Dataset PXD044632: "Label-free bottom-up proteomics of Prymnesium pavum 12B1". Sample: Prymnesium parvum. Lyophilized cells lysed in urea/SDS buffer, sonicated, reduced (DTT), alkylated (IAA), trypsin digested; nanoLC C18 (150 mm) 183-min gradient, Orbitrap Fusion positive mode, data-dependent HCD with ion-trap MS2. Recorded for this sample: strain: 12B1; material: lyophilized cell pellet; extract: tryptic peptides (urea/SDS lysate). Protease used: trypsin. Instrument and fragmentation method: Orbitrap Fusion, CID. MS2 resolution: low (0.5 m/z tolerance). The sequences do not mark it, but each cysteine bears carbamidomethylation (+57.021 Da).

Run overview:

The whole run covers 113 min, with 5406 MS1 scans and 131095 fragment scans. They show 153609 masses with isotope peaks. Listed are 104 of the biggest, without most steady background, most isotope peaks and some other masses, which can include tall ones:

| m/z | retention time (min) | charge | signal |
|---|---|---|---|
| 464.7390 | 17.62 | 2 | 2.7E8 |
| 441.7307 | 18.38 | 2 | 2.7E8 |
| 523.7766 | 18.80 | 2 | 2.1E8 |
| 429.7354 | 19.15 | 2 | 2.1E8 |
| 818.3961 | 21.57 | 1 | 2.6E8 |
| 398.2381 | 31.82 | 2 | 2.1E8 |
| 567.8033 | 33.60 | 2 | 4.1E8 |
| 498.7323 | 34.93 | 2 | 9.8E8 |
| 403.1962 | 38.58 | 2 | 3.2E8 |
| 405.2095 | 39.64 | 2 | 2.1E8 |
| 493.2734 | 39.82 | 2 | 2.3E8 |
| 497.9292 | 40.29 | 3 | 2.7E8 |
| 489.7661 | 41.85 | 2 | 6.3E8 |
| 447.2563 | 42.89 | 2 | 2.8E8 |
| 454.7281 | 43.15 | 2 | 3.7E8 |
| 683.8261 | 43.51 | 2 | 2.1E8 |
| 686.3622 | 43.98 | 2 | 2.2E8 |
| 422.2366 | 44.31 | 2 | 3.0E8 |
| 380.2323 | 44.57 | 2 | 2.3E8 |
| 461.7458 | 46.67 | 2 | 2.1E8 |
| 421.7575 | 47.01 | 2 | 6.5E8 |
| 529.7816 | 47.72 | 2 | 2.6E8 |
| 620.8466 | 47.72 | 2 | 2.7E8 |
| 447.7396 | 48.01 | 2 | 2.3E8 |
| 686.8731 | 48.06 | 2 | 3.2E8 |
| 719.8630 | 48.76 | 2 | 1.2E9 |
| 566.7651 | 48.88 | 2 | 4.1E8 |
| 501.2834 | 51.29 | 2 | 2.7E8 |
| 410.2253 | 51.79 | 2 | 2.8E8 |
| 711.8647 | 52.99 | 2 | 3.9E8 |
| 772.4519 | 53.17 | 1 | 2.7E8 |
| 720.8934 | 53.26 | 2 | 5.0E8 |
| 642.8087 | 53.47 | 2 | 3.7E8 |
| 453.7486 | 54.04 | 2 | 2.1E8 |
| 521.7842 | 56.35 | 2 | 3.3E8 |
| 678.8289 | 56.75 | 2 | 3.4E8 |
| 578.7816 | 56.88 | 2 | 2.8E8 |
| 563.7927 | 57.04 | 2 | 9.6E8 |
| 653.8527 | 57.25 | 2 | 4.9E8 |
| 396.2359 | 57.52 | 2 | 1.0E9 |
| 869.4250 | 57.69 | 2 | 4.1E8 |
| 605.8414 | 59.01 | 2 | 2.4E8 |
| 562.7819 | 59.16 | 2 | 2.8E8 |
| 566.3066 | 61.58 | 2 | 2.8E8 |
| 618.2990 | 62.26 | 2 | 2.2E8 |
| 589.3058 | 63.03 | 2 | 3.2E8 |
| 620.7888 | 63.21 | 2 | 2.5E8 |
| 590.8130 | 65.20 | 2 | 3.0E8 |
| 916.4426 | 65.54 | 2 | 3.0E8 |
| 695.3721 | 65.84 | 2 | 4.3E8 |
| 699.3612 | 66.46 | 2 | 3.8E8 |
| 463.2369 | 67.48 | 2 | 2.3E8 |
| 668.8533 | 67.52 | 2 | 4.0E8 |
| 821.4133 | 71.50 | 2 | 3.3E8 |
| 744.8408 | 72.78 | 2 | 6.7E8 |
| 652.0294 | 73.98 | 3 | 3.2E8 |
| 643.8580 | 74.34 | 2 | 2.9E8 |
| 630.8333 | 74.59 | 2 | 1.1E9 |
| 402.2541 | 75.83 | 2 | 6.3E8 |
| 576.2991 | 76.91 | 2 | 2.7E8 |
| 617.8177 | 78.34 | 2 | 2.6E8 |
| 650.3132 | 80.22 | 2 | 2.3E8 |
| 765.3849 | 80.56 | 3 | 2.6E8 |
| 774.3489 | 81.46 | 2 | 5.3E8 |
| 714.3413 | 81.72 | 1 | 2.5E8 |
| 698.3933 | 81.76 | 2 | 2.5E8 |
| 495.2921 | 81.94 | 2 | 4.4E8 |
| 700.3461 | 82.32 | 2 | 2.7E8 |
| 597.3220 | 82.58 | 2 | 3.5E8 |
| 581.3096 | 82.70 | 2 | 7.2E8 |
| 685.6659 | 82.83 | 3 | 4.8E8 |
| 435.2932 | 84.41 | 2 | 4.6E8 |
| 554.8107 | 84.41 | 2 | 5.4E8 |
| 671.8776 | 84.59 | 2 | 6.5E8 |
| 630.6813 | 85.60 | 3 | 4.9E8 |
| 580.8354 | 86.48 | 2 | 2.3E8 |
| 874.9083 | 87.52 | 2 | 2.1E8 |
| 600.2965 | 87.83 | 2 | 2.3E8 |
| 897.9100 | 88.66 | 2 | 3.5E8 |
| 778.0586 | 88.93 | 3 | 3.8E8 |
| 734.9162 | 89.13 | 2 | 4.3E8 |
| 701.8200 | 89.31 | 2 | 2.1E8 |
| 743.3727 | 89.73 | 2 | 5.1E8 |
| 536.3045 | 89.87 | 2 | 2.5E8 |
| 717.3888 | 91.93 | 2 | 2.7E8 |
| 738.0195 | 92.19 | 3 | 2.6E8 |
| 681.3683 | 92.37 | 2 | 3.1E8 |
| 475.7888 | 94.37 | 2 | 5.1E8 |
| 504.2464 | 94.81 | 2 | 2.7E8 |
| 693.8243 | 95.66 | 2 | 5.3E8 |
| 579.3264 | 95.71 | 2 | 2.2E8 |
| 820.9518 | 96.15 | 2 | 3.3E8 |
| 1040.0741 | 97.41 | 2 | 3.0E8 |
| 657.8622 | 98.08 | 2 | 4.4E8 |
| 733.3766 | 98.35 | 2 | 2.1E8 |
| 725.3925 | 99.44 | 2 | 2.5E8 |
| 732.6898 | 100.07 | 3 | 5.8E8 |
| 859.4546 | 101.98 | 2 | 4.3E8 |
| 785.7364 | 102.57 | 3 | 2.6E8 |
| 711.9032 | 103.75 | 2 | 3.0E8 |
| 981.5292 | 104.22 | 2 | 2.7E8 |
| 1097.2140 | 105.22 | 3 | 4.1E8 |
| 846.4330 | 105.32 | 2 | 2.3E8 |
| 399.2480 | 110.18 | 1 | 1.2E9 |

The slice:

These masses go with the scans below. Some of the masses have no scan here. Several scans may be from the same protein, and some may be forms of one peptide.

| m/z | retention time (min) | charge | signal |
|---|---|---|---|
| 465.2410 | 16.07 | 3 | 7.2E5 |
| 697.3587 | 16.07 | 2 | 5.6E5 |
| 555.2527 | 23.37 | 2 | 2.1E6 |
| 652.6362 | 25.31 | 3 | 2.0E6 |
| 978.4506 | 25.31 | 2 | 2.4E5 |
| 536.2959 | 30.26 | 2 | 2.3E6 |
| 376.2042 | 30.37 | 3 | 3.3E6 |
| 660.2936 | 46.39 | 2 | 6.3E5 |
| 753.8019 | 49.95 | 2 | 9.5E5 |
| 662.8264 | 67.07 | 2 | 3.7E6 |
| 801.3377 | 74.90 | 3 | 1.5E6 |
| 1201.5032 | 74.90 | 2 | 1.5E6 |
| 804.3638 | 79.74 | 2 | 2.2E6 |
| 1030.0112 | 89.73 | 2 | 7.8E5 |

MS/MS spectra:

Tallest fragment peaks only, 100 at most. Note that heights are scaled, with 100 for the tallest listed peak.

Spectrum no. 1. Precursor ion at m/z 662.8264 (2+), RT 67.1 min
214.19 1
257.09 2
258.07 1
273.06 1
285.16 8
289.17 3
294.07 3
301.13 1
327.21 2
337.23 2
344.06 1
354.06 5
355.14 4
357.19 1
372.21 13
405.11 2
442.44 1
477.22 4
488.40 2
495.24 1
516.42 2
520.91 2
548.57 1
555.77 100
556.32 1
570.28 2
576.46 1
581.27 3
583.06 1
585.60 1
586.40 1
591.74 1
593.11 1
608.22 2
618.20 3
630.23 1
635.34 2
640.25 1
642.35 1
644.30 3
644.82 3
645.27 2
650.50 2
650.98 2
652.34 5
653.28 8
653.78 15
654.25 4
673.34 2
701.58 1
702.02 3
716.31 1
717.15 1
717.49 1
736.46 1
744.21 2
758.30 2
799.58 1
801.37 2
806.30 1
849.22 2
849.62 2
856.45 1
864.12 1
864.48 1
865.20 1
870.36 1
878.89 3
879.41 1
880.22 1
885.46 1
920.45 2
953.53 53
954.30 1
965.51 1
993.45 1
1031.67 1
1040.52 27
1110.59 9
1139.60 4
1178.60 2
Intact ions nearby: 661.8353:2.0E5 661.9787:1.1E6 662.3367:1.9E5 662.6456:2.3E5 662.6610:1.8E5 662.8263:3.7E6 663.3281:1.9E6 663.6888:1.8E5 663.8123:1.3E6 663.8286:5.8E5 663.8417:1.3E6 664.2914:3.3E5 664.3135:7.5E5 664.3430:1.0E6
Possible peptides:
- ANVSPGFAGTEFK - 99%
What each peak is:
- 285.16: b3
- 294.07: y2
- 354.06: b4-H2O
- 372.21: b4
- 477.22: y9++
- 570.28: y11++
- 581.27: y5
- 635.34: y6-NH3
- 652.34: y6
- 653.78: p-H2O++
- 953.53: y9
- 1040.52: y10
- 1139.60: y11

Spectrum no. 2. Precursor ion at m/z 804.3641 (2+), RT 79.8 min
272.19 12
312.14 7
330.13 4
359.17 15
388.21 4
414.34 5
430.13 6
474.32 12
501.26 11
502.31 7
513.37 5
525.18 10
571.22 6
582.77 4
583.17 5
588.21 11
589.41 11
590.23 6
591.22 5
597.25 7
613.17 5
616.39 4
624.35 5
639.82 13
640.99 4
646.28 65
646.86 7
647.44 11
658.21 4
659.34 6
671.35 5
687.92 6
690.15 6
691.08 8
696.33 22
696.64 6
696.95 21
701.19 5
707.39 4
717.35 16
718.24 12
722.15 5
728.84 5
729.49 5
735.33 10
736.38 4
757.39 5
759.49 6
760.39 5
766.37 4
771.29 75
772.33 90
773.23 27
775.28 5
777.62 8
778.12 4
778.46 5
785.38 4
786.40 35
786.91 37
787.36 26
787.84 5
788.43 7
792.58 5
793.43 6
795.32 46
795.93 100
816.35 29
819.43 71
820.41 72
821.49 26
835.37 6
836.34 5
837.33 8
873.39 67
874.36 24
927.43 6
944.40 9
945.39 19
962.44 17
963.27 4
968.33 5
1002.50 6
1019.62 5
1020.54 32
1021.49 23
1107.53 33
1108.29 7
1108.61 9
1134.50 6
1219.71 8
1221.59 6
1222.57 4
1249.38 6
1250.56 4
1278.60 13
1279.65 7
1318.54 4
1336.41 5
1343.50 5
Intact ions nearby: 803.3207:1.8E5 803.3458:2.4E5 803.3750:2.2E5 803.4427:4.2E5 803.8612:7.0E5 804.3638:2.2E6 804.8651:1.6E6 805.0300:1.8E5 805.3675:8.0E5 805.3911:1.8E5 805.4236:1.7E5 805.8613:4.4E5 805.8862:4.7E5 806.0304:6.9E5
Possible peptides:
- DTLGNSFGGLGDDSPR - 99%
What each peak is:
- 272.19: y2
- 312.14: b3-H2O
- 330.13: b3
- 359.17: y3
- 474.32: y4
- 501.26: b5
- 588.21: b6
- 589.41: y5
- 590.23: y5 isotope
- 639.82: y13++
- 646.28: y6
- 696.33: y14++
- 707.39: a7
- 717.35: b7-H2O
- 735.33: b7
- 736.38: b7 isotope
- 759.49: y7
- 775.28: b8-NH3
- 795.32: p-H2O++
- 816.35: y8
- 873.39: y9
- 874.36: y9 isotope
- 944.40: b10-H2O
- 945.39: b10-NH3
- 962.44: b10
- 963.27: b10 isotope
- 1019.62: b11
- 1020.54: y10
- 1021.49: y10 isotope
- 1107.53: y11
- 1134.50: b12
- 1278.60: y13
- 1279.65: y13 isotope
- 1318.54: b14-H2O

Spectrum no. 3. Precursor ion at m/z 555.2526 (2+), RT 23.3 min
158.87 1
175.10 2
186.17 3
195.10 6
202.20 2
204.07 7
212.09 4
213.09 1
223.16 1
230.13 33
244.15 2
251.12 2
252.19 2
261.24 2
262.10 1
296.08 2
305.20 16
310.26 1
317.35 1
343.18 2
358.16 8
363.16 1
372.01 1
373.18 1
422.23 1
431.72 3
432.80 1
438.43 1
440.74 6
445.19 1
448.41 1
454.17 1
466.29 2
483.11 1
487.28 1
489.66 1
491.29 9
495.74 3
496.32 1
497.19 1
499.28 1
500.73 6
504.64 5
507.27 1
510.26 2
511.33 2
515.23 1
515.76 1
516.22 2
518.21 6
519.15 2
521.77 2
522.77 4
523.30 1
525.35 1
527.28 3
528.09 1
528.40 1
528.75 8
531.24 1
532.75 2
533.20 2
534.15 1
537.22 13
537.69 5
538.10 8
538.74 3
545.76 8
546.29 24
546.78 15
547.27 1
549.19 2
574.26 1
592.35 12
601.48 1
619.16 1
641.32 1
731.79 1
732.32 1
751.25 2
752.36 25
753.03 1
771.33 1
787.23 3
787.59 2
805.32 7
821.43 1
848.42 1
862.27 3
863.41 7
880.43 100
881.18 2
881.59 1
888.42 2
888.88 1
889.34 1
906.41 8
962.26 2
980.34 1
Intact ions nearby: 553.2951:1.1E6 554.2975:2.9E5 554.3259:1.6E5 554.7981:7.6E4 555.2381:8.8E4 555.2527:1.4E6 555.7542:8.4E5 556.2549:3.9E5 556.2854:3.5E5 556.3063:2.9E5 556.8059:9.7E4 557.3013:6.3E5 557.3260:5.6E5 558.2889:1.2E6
Possible peptides:
- TQQCTWTGK - 99%
What each peak is:
- 186.17: y2-H2O
- 202.20: a2
- 204.07: y2
- 212.09: b2-H2O
- 230.13: b2
- 305.20: y3
- 358.16: b3
- 440.74: y7++
- 491.29: y4
- 518.21: b4
- 519.15: b4 isotope
- 546.29: p-H2O++
- 592.35: y5
- 752.36: y6
- 805.32: b6
- 863.41: y7-NH3
- 880.43: y7
- 888.42: b7-H2O
- 906.41: b7

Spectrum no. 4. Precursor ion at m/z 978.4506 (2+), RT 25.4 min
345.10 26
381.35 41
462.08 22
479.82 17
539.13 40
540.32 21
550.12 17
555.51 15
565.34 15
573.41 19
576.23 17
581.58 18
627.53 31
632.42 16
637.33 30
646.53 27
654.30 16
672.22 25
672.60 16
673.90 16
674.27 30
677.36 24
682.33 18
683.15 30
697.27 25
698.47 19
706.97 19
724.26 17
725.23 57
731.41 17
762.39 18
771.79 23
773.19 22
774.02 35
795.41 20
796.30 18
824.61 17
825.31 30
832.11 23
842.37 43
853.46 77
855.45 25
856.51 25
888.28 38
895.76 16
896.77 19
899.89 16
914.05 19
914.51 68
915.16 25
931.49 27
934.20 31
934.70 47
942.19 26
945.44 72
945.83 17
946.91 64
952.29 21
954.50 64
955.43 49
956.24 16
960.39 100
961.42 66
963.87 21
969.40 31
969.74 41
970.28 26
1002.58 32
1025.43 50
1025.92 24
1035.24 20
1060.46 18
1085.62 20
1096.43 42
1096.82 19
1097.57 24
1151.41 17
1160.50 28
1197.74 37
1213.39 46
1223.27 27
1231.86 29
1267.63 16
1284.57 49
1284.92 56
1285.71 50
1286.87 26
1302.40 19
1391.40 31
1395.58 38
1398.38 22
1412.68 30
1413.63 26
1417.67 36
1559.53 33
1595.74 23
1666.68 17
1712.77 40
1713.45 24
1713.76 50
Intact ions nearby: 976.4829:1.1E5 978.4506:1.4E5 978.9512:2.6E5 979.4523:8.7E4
Possible peptides:
- SAAGGAEQSTAATGAADSAHPK - 99%
What each peak is:
- 381.35: y3
- 539.13: y5
- 654.30: y6 or b8-H2O
- 672.22: b8
- 706.97: y15++
- 725.23: y7
- 731.41: a9
- 842.37: b10-H2O
- 853.46: y9
- 931.49: b11
- 954.50: y10
- 955.43: y10 isotope
- 969.74: p-H2O++
- 1002.58: b12
- 1025.43: y11
- 1085.62: b13-H2O
- 1096.43: y12
- 1160.50: b14
- 1197.74: y13
- 1267.63: y14-NH3
- 1284.92: y14
- 1412.68: y15
- 1413.63: y15 isotope
- 1417.67: b17
- 1595.74: y17-NH3
- 1712.77: b20

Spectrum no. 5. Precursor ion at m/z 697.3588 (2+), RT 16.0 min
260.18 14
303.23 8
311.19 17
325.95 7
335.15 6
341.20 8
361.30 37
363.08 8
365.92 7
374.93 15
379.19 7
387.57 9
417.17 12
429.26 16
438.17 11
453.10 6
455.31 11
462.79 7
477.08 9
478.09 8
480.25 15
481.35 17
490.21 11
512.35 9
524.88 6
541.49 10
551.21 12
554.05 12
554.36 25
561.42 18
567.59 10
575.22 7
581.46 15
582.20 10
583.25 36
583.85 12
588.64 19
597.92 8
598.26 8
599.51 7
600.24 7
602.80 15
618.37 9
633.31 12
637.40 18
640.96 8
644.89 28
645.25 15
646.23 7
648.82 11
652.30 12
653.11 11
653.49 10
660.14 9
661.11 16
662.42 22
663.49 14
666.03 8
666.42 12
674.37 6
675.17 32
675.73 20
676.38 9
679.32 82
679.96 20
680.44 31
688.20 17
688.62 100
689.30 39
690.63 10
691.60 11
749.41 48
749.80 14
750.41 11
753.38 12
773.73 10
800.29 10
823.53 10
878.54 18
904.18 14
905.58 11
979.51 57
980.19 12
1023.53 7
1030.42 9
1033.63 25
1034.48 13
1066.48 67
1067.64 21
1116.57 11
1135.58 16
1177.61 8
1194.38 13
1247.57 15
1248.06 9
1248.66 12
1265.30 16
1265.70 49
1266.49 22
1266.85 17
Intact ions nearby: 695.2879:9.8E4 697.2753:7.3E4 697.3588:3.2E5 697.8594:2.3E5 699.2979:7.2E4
Possible peptides:
- KAQSTESTAETLK - 99%
What each peak is:
- 260.18: y2
- 311.19: b3-NH3
- 361.30: y3
- 490.21: y4 or y9++
- 524.88: y10-H2O++
- 561.42: y5
- 597.92: y11++
- 662.42: y6
- 688.62: p-H2O++
- 689.30: p-NH3++
- 749.41: y7
- 878.54: y8
- 979.51: y9
- 1066.48: y10
- 1067.64: y10 isotope
- 1116.57: b11-H2O
- 1177.61: y11-NH3
- 1247.57: b12
- 1265.70: y12

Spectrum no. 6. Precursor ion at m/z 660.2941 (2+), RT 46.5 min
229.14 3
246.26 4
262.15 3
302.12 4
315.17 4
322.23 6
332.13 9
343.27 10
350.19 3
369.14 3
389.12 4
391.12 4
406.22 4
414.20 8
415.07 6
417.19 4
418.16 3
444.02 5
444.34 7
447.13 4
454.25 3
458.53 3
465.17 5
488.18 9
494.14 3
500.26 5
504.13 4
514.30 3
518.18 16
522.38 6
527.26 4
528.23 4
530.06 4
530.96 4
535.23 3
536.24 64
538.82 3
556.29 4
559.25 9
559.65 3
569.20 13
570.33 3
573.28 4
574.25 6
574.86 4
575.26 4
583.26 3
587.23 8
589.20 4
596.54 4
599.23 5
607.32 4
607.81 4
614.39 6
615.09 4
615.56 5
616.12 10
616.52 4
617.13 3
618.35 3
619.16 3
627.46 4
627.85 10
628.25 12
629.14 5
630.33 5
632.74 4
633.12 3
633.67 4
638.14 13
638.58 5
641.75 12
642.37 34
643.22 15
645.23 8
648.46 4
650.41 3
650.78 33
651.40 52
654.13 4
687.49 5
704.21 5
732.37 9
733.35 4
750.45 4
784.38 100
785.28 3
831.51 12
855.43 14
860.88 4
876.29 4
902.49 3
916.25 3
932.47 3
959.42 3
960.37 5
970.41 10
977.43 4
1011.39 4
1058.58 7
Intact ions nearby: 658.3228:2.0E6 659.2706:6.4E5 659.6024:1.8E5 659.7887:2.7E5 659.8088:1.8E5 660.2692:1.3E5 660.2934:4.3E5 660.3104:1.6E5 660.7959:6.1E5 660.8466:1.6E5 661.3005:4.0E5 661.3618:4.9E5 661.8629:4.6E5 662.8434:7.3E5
Possible peptides:
- DSFDAPAGDTPAR - 99%
What each peak is:
- 229.14: y2-NH3
- 322.23: a3
- 332.13: b3-H2O
- 343.27: y3
- 350.19: b3
- 444.34: y4
- 447.13: b4-H2O
- 465.17: b4
- 518.18: b5-H2O
- 536.24: b5
- 559.25: y5
- 599.23: y6-NH3
- 651.40: p-H2O++
- 704.21: b7
- 784.38: y8
- 785.28: y8 isotope
- 855.43: y9
- 876.29: b9
- 959.42: b10-H2O
- 970.41: y10
- 977.43: b10

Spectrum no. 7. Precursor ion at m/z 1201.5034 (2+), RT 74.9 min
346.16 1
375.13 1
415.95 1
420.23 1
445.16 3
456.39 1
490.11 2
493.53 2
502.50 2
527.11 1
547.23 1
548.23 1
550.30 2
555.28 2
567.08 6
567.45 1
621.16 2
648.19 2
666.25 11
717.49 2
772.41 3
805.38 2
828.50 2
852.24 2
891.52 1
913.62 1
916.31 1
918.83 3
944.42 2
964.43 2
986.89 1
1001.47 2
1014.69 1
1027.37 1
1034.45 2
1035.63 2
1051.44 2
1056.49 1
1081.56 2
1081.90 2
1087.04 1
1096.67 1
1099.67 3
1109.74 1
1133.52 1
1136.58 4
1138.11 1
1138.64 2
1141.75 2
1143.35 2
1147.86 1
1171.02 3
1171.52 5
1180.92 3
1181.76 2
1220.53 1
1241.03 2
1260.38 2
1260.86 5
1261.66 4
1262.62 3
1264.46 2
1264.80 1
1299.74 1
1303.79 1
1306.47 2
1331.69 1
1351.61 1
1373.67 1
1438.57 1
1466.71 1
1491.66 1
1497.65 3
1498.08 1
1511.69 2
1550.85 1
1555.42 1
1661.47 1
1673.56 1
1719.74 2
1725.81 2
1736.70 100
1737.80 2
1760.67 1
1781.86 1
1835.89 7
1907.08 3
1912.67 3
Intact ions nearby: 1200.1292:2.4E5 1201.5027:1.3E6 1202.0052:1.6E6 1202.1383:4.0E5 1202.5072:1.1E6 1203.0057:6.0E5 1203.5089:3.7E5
Possible peptides:
- GFQYAVPQCSQGDCSNLDEAR - 99%
What each peak is:
- 490.11: y4
- 550.30: b5-NH3
- 567.08: b5
- 648.19: b6-H2O
- 666.25: b6
- 1051.44: b9
- 1099.67: y19++
- 1136.58: y10
- 1264.46: y11
- 1511.69: y13
- 1736.70: y15
- 1737.80: y15 isotope
- 1835.89: y16
- 1912.67: b17

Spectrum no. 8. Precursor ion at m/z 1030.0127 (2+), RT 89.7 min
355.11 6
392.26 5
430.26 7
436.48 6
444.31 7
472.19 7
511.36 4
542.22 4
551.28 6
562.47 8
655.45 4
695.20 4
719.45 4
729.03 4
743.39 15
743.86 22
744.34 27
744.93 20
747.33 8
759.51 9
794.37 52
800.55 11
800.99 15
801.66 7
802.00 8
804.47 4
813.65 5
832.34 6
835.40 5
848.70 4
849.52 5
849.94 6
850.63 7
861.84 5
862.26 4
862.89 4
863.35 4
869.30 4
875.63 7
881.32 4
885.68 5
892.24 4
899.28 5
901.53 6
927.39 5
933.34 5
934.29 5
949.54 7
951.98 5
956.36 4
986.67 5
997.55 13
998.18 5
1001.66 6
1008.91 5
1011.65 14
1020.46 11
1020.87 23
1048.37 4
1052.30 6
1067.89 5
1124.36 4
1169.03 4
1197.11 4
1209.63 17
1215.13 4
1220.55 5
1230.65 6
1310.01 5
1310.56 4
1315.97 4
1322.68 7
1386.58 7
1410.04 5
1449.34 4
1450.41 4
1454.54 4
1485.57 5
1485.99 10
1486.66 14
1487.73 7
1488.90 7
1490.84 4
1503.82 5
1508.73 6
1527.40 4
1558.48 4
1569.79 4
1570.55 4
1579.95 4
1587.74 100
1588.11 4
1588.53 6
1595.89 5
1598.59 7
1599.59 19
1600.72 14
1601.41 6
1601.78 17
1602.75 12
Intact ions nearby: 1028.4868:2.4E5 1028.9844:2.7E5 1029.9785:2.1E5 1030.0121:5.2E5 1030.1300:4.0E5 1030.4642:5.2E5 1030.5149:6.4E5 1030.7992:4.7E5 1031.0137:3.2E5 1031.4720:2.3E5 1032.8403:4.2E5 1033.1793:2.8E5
Possible peptides:
- VTGTLPPALSTEELVDCEK - 99%
What each peak is:
- 444.31: a5
- 719.45: b8-H2O
- 794.37: y14++
- 850.63: b9
- 1209.63: y10
- 1322.68: y11
- 1569.79: y14-H2O
- 1587.74: y14

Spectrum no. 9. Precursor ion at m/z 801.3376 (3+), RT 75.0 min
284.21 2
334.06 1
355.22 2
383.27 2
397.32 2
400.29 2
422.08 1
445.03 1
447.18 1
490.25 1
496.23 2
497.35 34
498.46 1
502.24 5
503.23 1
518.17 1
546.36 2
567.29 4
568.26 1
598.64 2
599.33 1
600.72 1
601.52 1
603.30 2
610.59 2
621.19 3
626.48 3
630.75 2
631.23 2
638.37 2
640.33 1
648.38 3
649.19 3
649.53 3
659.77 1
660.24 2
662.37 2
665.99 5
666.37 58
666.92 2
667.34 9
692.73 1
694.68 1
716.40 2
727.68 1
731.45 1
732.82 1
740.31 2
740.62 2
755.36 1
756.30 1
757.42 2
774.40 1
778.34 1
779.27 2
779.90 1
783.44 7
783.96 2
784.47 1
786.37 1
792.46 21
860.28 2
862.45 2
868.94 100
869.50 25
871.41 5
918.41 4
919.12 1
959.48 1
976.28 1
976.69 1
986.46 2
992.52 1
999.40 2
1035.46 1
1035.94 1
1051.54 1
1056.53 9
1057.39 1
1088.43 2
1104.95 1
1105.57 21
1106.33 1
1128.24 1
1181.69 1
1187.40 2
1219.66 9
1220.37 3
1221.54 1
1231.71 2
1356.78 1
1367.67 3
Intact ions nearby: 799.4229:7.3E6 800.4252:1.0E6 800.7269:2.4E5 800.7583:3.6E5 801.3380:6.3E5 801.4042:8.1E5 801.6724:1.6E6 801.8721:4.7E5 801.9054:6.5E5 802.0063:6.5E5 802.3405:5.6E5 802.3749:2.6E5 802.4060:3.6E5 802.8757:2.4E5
Possible peptides:
- GFQYAVPQCSQGDCSNLDEAR - 90%
What each peak is:
- 496.23: b4
- 567.29: b5
- 568.26: b5 isotope
- 638.37: a6
- 648.38: b6-H2O
- 649.19: b6-NH3
- 666.37: b6
- 868.94: y15++
- 918.41: y16++
- 1105.57: b20-H2O++

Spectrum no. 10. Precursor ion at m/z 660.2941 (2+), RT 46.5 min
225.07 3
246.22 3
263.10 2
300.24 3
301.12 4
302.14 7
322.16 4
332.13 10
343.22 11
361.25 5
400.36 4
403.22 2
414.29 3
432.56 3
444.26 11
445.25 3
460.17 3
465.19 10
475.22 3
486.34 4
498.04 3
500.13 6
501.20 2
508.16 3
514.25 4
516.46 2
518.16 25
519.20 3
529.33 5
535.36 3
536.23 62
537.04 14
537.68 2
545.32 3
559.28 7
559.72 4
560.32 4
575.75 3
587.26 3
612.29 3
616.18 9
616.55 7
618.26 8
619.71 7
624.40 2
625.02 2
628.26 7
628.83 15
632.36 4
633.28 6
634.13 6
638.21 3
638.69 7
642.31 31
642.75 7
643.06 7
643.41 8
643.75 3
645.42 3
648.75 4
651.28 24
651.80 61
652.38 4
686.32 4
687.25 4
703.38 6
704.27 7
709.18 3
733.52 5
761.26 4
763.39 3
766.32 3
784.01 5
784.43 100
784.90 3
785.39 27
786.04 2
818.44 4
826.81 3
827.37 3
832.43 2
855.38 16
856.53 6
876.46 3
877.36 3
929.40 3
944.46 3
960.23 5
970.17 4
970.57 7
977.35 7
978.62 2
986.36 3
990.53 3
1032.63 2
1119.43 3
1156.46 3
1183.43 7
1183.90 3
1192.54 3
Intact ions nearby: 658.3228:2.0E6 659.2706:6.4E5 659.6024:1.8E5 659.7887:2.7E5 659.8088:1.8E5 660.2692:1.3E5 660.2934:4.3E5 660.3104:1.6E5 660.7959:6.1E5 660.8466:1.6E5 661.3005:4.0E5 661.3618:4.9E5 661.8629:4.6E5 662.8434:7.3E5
The same precursor as scan 6 and at about the same time. The peaks in common include scan 6's b5, b7, b10, y3, y4, y5, y8 and y9.
Possible peptides:
- DSFDAPAGDTPAR - 99%
What each peak is:
- 246.22: y2
- 322.16: a3
- 332.13: b3-H2O
- 343.22: y3
- 444.26: y4
- 445.25: y4 isotope
- 465.19: b4
- 518.16: b5-H2O
- 519.20: b5-H2O isotope
- 536.23: b5
- 537.04: b5 isotope
- 559.28: y5
- 616.18: y6
- 633.28: b6
- 651.28: p-H2O++
- 686.32: b7-H2O
- 704.27: b7
- 761.26: b8
- 784.43: y8
- 855.38: y9
- 856.53: y9 isotope
- 977.35: b10

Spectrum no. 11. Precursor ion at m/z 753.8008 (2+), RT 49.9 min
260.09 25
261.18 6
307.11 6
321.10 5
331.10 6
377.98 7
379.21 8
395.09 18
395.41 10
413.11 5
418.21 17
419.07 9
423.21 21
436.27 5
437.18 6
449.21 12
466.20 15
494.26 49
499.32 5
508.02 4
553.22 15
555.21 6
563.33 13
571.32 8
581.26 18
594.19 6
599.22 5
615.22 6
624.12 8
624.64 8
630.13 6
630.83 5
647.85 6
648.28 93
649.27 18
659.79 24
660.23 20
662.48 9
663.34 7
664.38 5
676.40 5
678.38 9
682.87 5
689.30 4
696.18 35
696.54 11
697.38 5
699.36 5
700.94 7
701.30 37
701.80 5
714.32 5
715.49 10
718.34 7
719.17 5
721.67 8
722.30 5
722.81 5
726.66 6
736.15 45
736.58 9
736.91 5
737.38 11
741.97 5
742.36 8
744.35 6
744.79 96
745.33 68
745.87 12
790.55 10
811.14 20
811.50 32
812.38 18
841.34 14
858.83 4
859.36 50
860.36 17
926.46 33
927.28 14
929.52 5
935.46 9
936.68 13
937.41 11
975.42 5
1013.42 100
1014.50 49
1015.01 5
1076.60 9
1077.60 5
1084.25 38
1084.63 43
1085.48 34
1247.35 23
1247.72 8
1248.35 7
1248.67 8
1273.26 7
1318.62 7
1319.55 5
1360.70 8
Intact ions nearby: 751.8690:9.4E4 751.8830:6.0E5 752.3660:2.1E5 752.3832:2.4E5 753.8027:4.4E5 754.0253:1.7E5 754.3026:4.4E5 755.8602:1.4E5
Possible peptides:
- GMAYASDYPDDSSK - 99%
What each peak is:
- 260.09: b3
- 321.10: y3
- 395.09: a4
- 418.21: y4-H2O
- 423.21: b4
- 436.27: y4
- 466.20: a5
- 494.26: b5
- 553.22: a6
- 563.33: b6-H2O
- 581.26: b6
- 648.28: y6
- 649.27: y6 isotope
- 659.79: y12++
- 696.18: b7
- 744.79: p-H2O++
- 811.50: y7
- 812.38: y7 isotope
- 841.34: b8-H2O
- 859.36: b8
- 860.36: b8 isotope
- 926.46: y8
- 927.28: y8 isotope
- 1013.42: y9
- 1014.50: y9 isotope
- 1084.63: y10
- 1085.48: y10 isotope
- 1318.62: y12
- 1319.55: y12 isotope

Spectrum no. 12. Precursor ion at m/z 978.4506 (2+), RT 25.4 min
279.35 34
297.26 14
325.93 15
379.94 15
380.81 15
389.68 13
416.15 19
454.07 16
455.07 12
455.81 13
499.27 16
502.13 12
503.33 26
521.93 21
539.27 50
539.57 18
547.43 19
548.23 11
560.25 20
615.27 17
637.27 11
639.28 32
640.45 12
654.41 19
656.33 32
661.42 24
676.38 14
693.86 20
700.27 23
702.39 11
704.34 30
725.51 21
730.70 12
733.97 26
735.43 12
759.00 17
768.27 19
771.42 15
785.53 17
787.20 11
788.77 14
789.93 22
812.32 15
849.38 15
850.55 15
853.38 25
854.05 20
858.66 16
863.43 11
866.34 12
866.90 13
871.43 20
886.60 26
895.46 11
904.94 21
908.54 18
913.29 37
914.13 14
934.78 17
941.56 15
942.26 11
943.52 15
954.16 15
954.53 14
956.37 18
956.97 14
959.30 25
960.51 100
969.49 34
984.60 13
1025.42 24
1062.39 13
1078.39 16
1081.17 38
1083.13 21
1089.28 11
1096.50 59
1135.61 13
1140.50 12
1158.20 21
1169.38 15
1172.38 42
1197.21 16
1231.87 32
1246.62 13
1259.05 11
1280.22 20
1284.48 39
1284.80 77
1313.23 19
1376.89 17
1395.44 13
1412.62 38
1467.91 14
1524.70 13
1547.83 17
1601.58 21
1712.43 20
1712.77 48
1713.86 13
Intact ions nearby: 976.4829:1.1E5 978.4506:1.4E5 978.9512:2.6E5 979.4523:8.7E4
Same precursor as scan 4 and at about the same time. Recurring here: scan 4's b20, y5, y9, y10, y11, y12, y14 and y15.
Possible peptides:
- SAAGGAEQSTAATGAADSAHPK - 99%
What each peak is:
- 539.27: y5
- 637.27: y6-NH3
- 654.41: y6
- 771.42: y16++
- 853.38: y9
- 913.29: b11-H2O
- 914.13: b11-H2O isotope
- 954.53: y10
- 969.49: p-H2O++
- 1025.42: y11
- 1096.50: y12
- 1284.80: y14
- 1412.62: y15
- 1524.70: y16-NH3
- 1712.77: b20
- 1713.86: b20 isotope

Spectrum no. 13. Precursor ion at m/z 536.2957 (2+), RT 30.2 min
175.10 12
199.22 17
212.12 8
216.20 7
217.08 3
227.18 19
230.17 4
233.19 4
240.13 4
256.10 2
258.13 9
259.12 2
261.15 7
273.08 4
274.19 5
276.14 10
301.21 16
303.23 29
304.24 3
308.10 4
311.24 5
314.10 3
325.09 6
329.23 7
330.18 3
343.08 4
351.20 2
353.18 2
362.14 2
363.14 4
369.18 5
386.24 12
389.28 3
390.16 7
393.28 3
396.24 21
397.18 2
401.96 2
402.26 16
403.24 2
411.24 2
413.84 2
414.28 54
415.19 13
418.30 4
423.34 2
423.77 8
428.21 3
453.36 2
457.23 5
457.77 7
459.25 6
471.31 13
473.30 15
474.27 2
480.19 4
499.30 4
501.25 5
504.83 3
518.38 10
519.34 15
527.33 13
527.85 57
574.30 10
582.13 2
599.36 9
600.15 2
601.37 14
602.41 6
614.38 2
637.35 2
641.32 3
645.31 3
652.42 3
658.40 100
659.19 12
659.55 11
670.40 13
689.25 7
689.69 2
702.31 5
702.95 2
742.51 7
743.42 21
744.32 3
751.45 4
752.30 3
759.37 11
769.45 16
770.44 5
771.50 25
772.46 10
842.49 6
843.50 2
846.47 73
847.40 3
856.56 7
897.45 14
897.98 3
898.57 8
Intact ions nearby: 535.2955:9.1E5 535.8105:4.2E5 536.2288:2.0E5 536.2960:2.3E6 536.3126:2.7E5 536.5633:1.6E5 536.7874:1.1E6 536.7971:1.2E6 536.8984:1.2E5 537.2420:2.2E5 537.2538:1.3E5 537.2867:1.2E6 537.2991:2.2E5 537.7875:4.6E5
Possible peptides:
- ASAALGQAVQR - 99%
What each peak is:
- 175.10: y1
- 212.12: b3-H2O
- 230.17: b3
- 301.21: b4
- 303.23: y2
- 386.24: y7++ or a5
- 396.24: b5-H2O
- 397.18: b5-H2O isotope
- 402.26: y3
- 403.24: y3 isotope
- 414.28: b5
- 415.19: b5 isotope
- 453.36: b6-H2O
- 471.31: b6
- 473.30: y4
- 474.27: y4 isotope
- 527.33: p-H2O++
- 599.36: b7
- 601.37: y5
- 602.41: y5 isotope
- 652.42: b8-H2O
- 658.40: y6
- 670.40: b8
- 751.45: b9-H2O
- 769.45: b9
- 770.44: b9 isotope
- 771.50: y7
- 772.46: y7 isotope
- 842.49: y8
- 843.50: y8 isotope
- 897.45: b10

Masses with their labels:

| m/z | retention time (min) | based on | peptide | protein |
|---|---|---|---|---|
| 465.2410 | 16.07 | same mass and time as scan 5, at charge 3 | KAQSTESTAETLK | Uncharacterized protein (A0AB34J338) |
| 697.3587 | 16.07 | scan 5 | KAQSTESTAETLK | Uncharacterized protein (A0AB34J338) |
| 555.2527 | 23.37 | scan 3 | TQQCTWTGK | Peptidase C1A papain C-terminal domain-containing protein (A0AB34KCT8) |
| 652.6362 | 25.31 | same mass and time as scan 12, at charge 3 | SAAGGAEQSTAATGAADSAHPK | Uncharacterized protein (A0AB34J338) |
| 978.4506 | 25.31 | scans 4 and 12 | SAAGGAEQSTAATGAADSAHPK | Uncharacterized protein (A0AB34J338) |
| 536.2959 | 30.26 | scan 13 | ASAALGQAVQR | Uncharacterized protein (A0AB34J338) |
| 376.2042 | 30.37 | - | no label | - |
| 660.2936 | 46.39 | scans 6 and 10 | DSFDAPAGDTPAR | MHD domain-containing protein (A0AB34IBF9) |
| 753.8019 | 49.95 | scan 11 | GMAYASDYPDDSSK | Peptidase C1A papain C-terminal domain-containing protein (A0AB34KCT8) |
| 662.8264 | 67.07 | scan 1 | ANVSPGFAGTEFK | MHD domain-containing protein (A0AB34IBF9) |
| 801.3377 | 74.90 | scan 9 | GFQYAVPQCSQGDCSNLDEAR | Peptidase C1A papain C-terminal domain-containing protein (A0AB34KCT8) |
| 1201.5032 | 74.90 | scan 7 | GFQYAVPQCSQGDCSNLDEAR | Peptidase C1A papain C-terminal domain-containing protein (A0AB34KCT8) |
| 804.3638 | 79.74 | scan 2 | DTLGNSFGGLGDDSPR | MHD domain-containing protein (A0AB34IBF9) |
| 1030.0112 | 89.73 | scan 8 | VTGTLPPALSTEELVDCEK | Peptidase C1A papain C-terminal domain-containing protein (A0AB34KCT8) |

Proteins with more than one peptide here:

- Scans 1, 2, 6 and 10: 3 peptides of MHD domain-containing protein (AB1Y20_016692, A0AB34IBF9). These scans cover residues 600-628 and 919-931 of its 1136 residues.
- Scans 3, 7, 8, 9 and 11: 4 peptides of Peptidase C1A papain C-terminal domain-containing protein (AB1Y20_001175, A0AB34KCT8). These scans cover residues 87-105, 126-139, 143-151 and 158-178 of its 288 residues.
- Scans 4, 5, 12 and 13: 3 peptides of Uncharacterized protein (AB1Y20_005820, A0AB34J338). These scans cover residues 122-134, 234-244 and 423-444 of its 456 residues.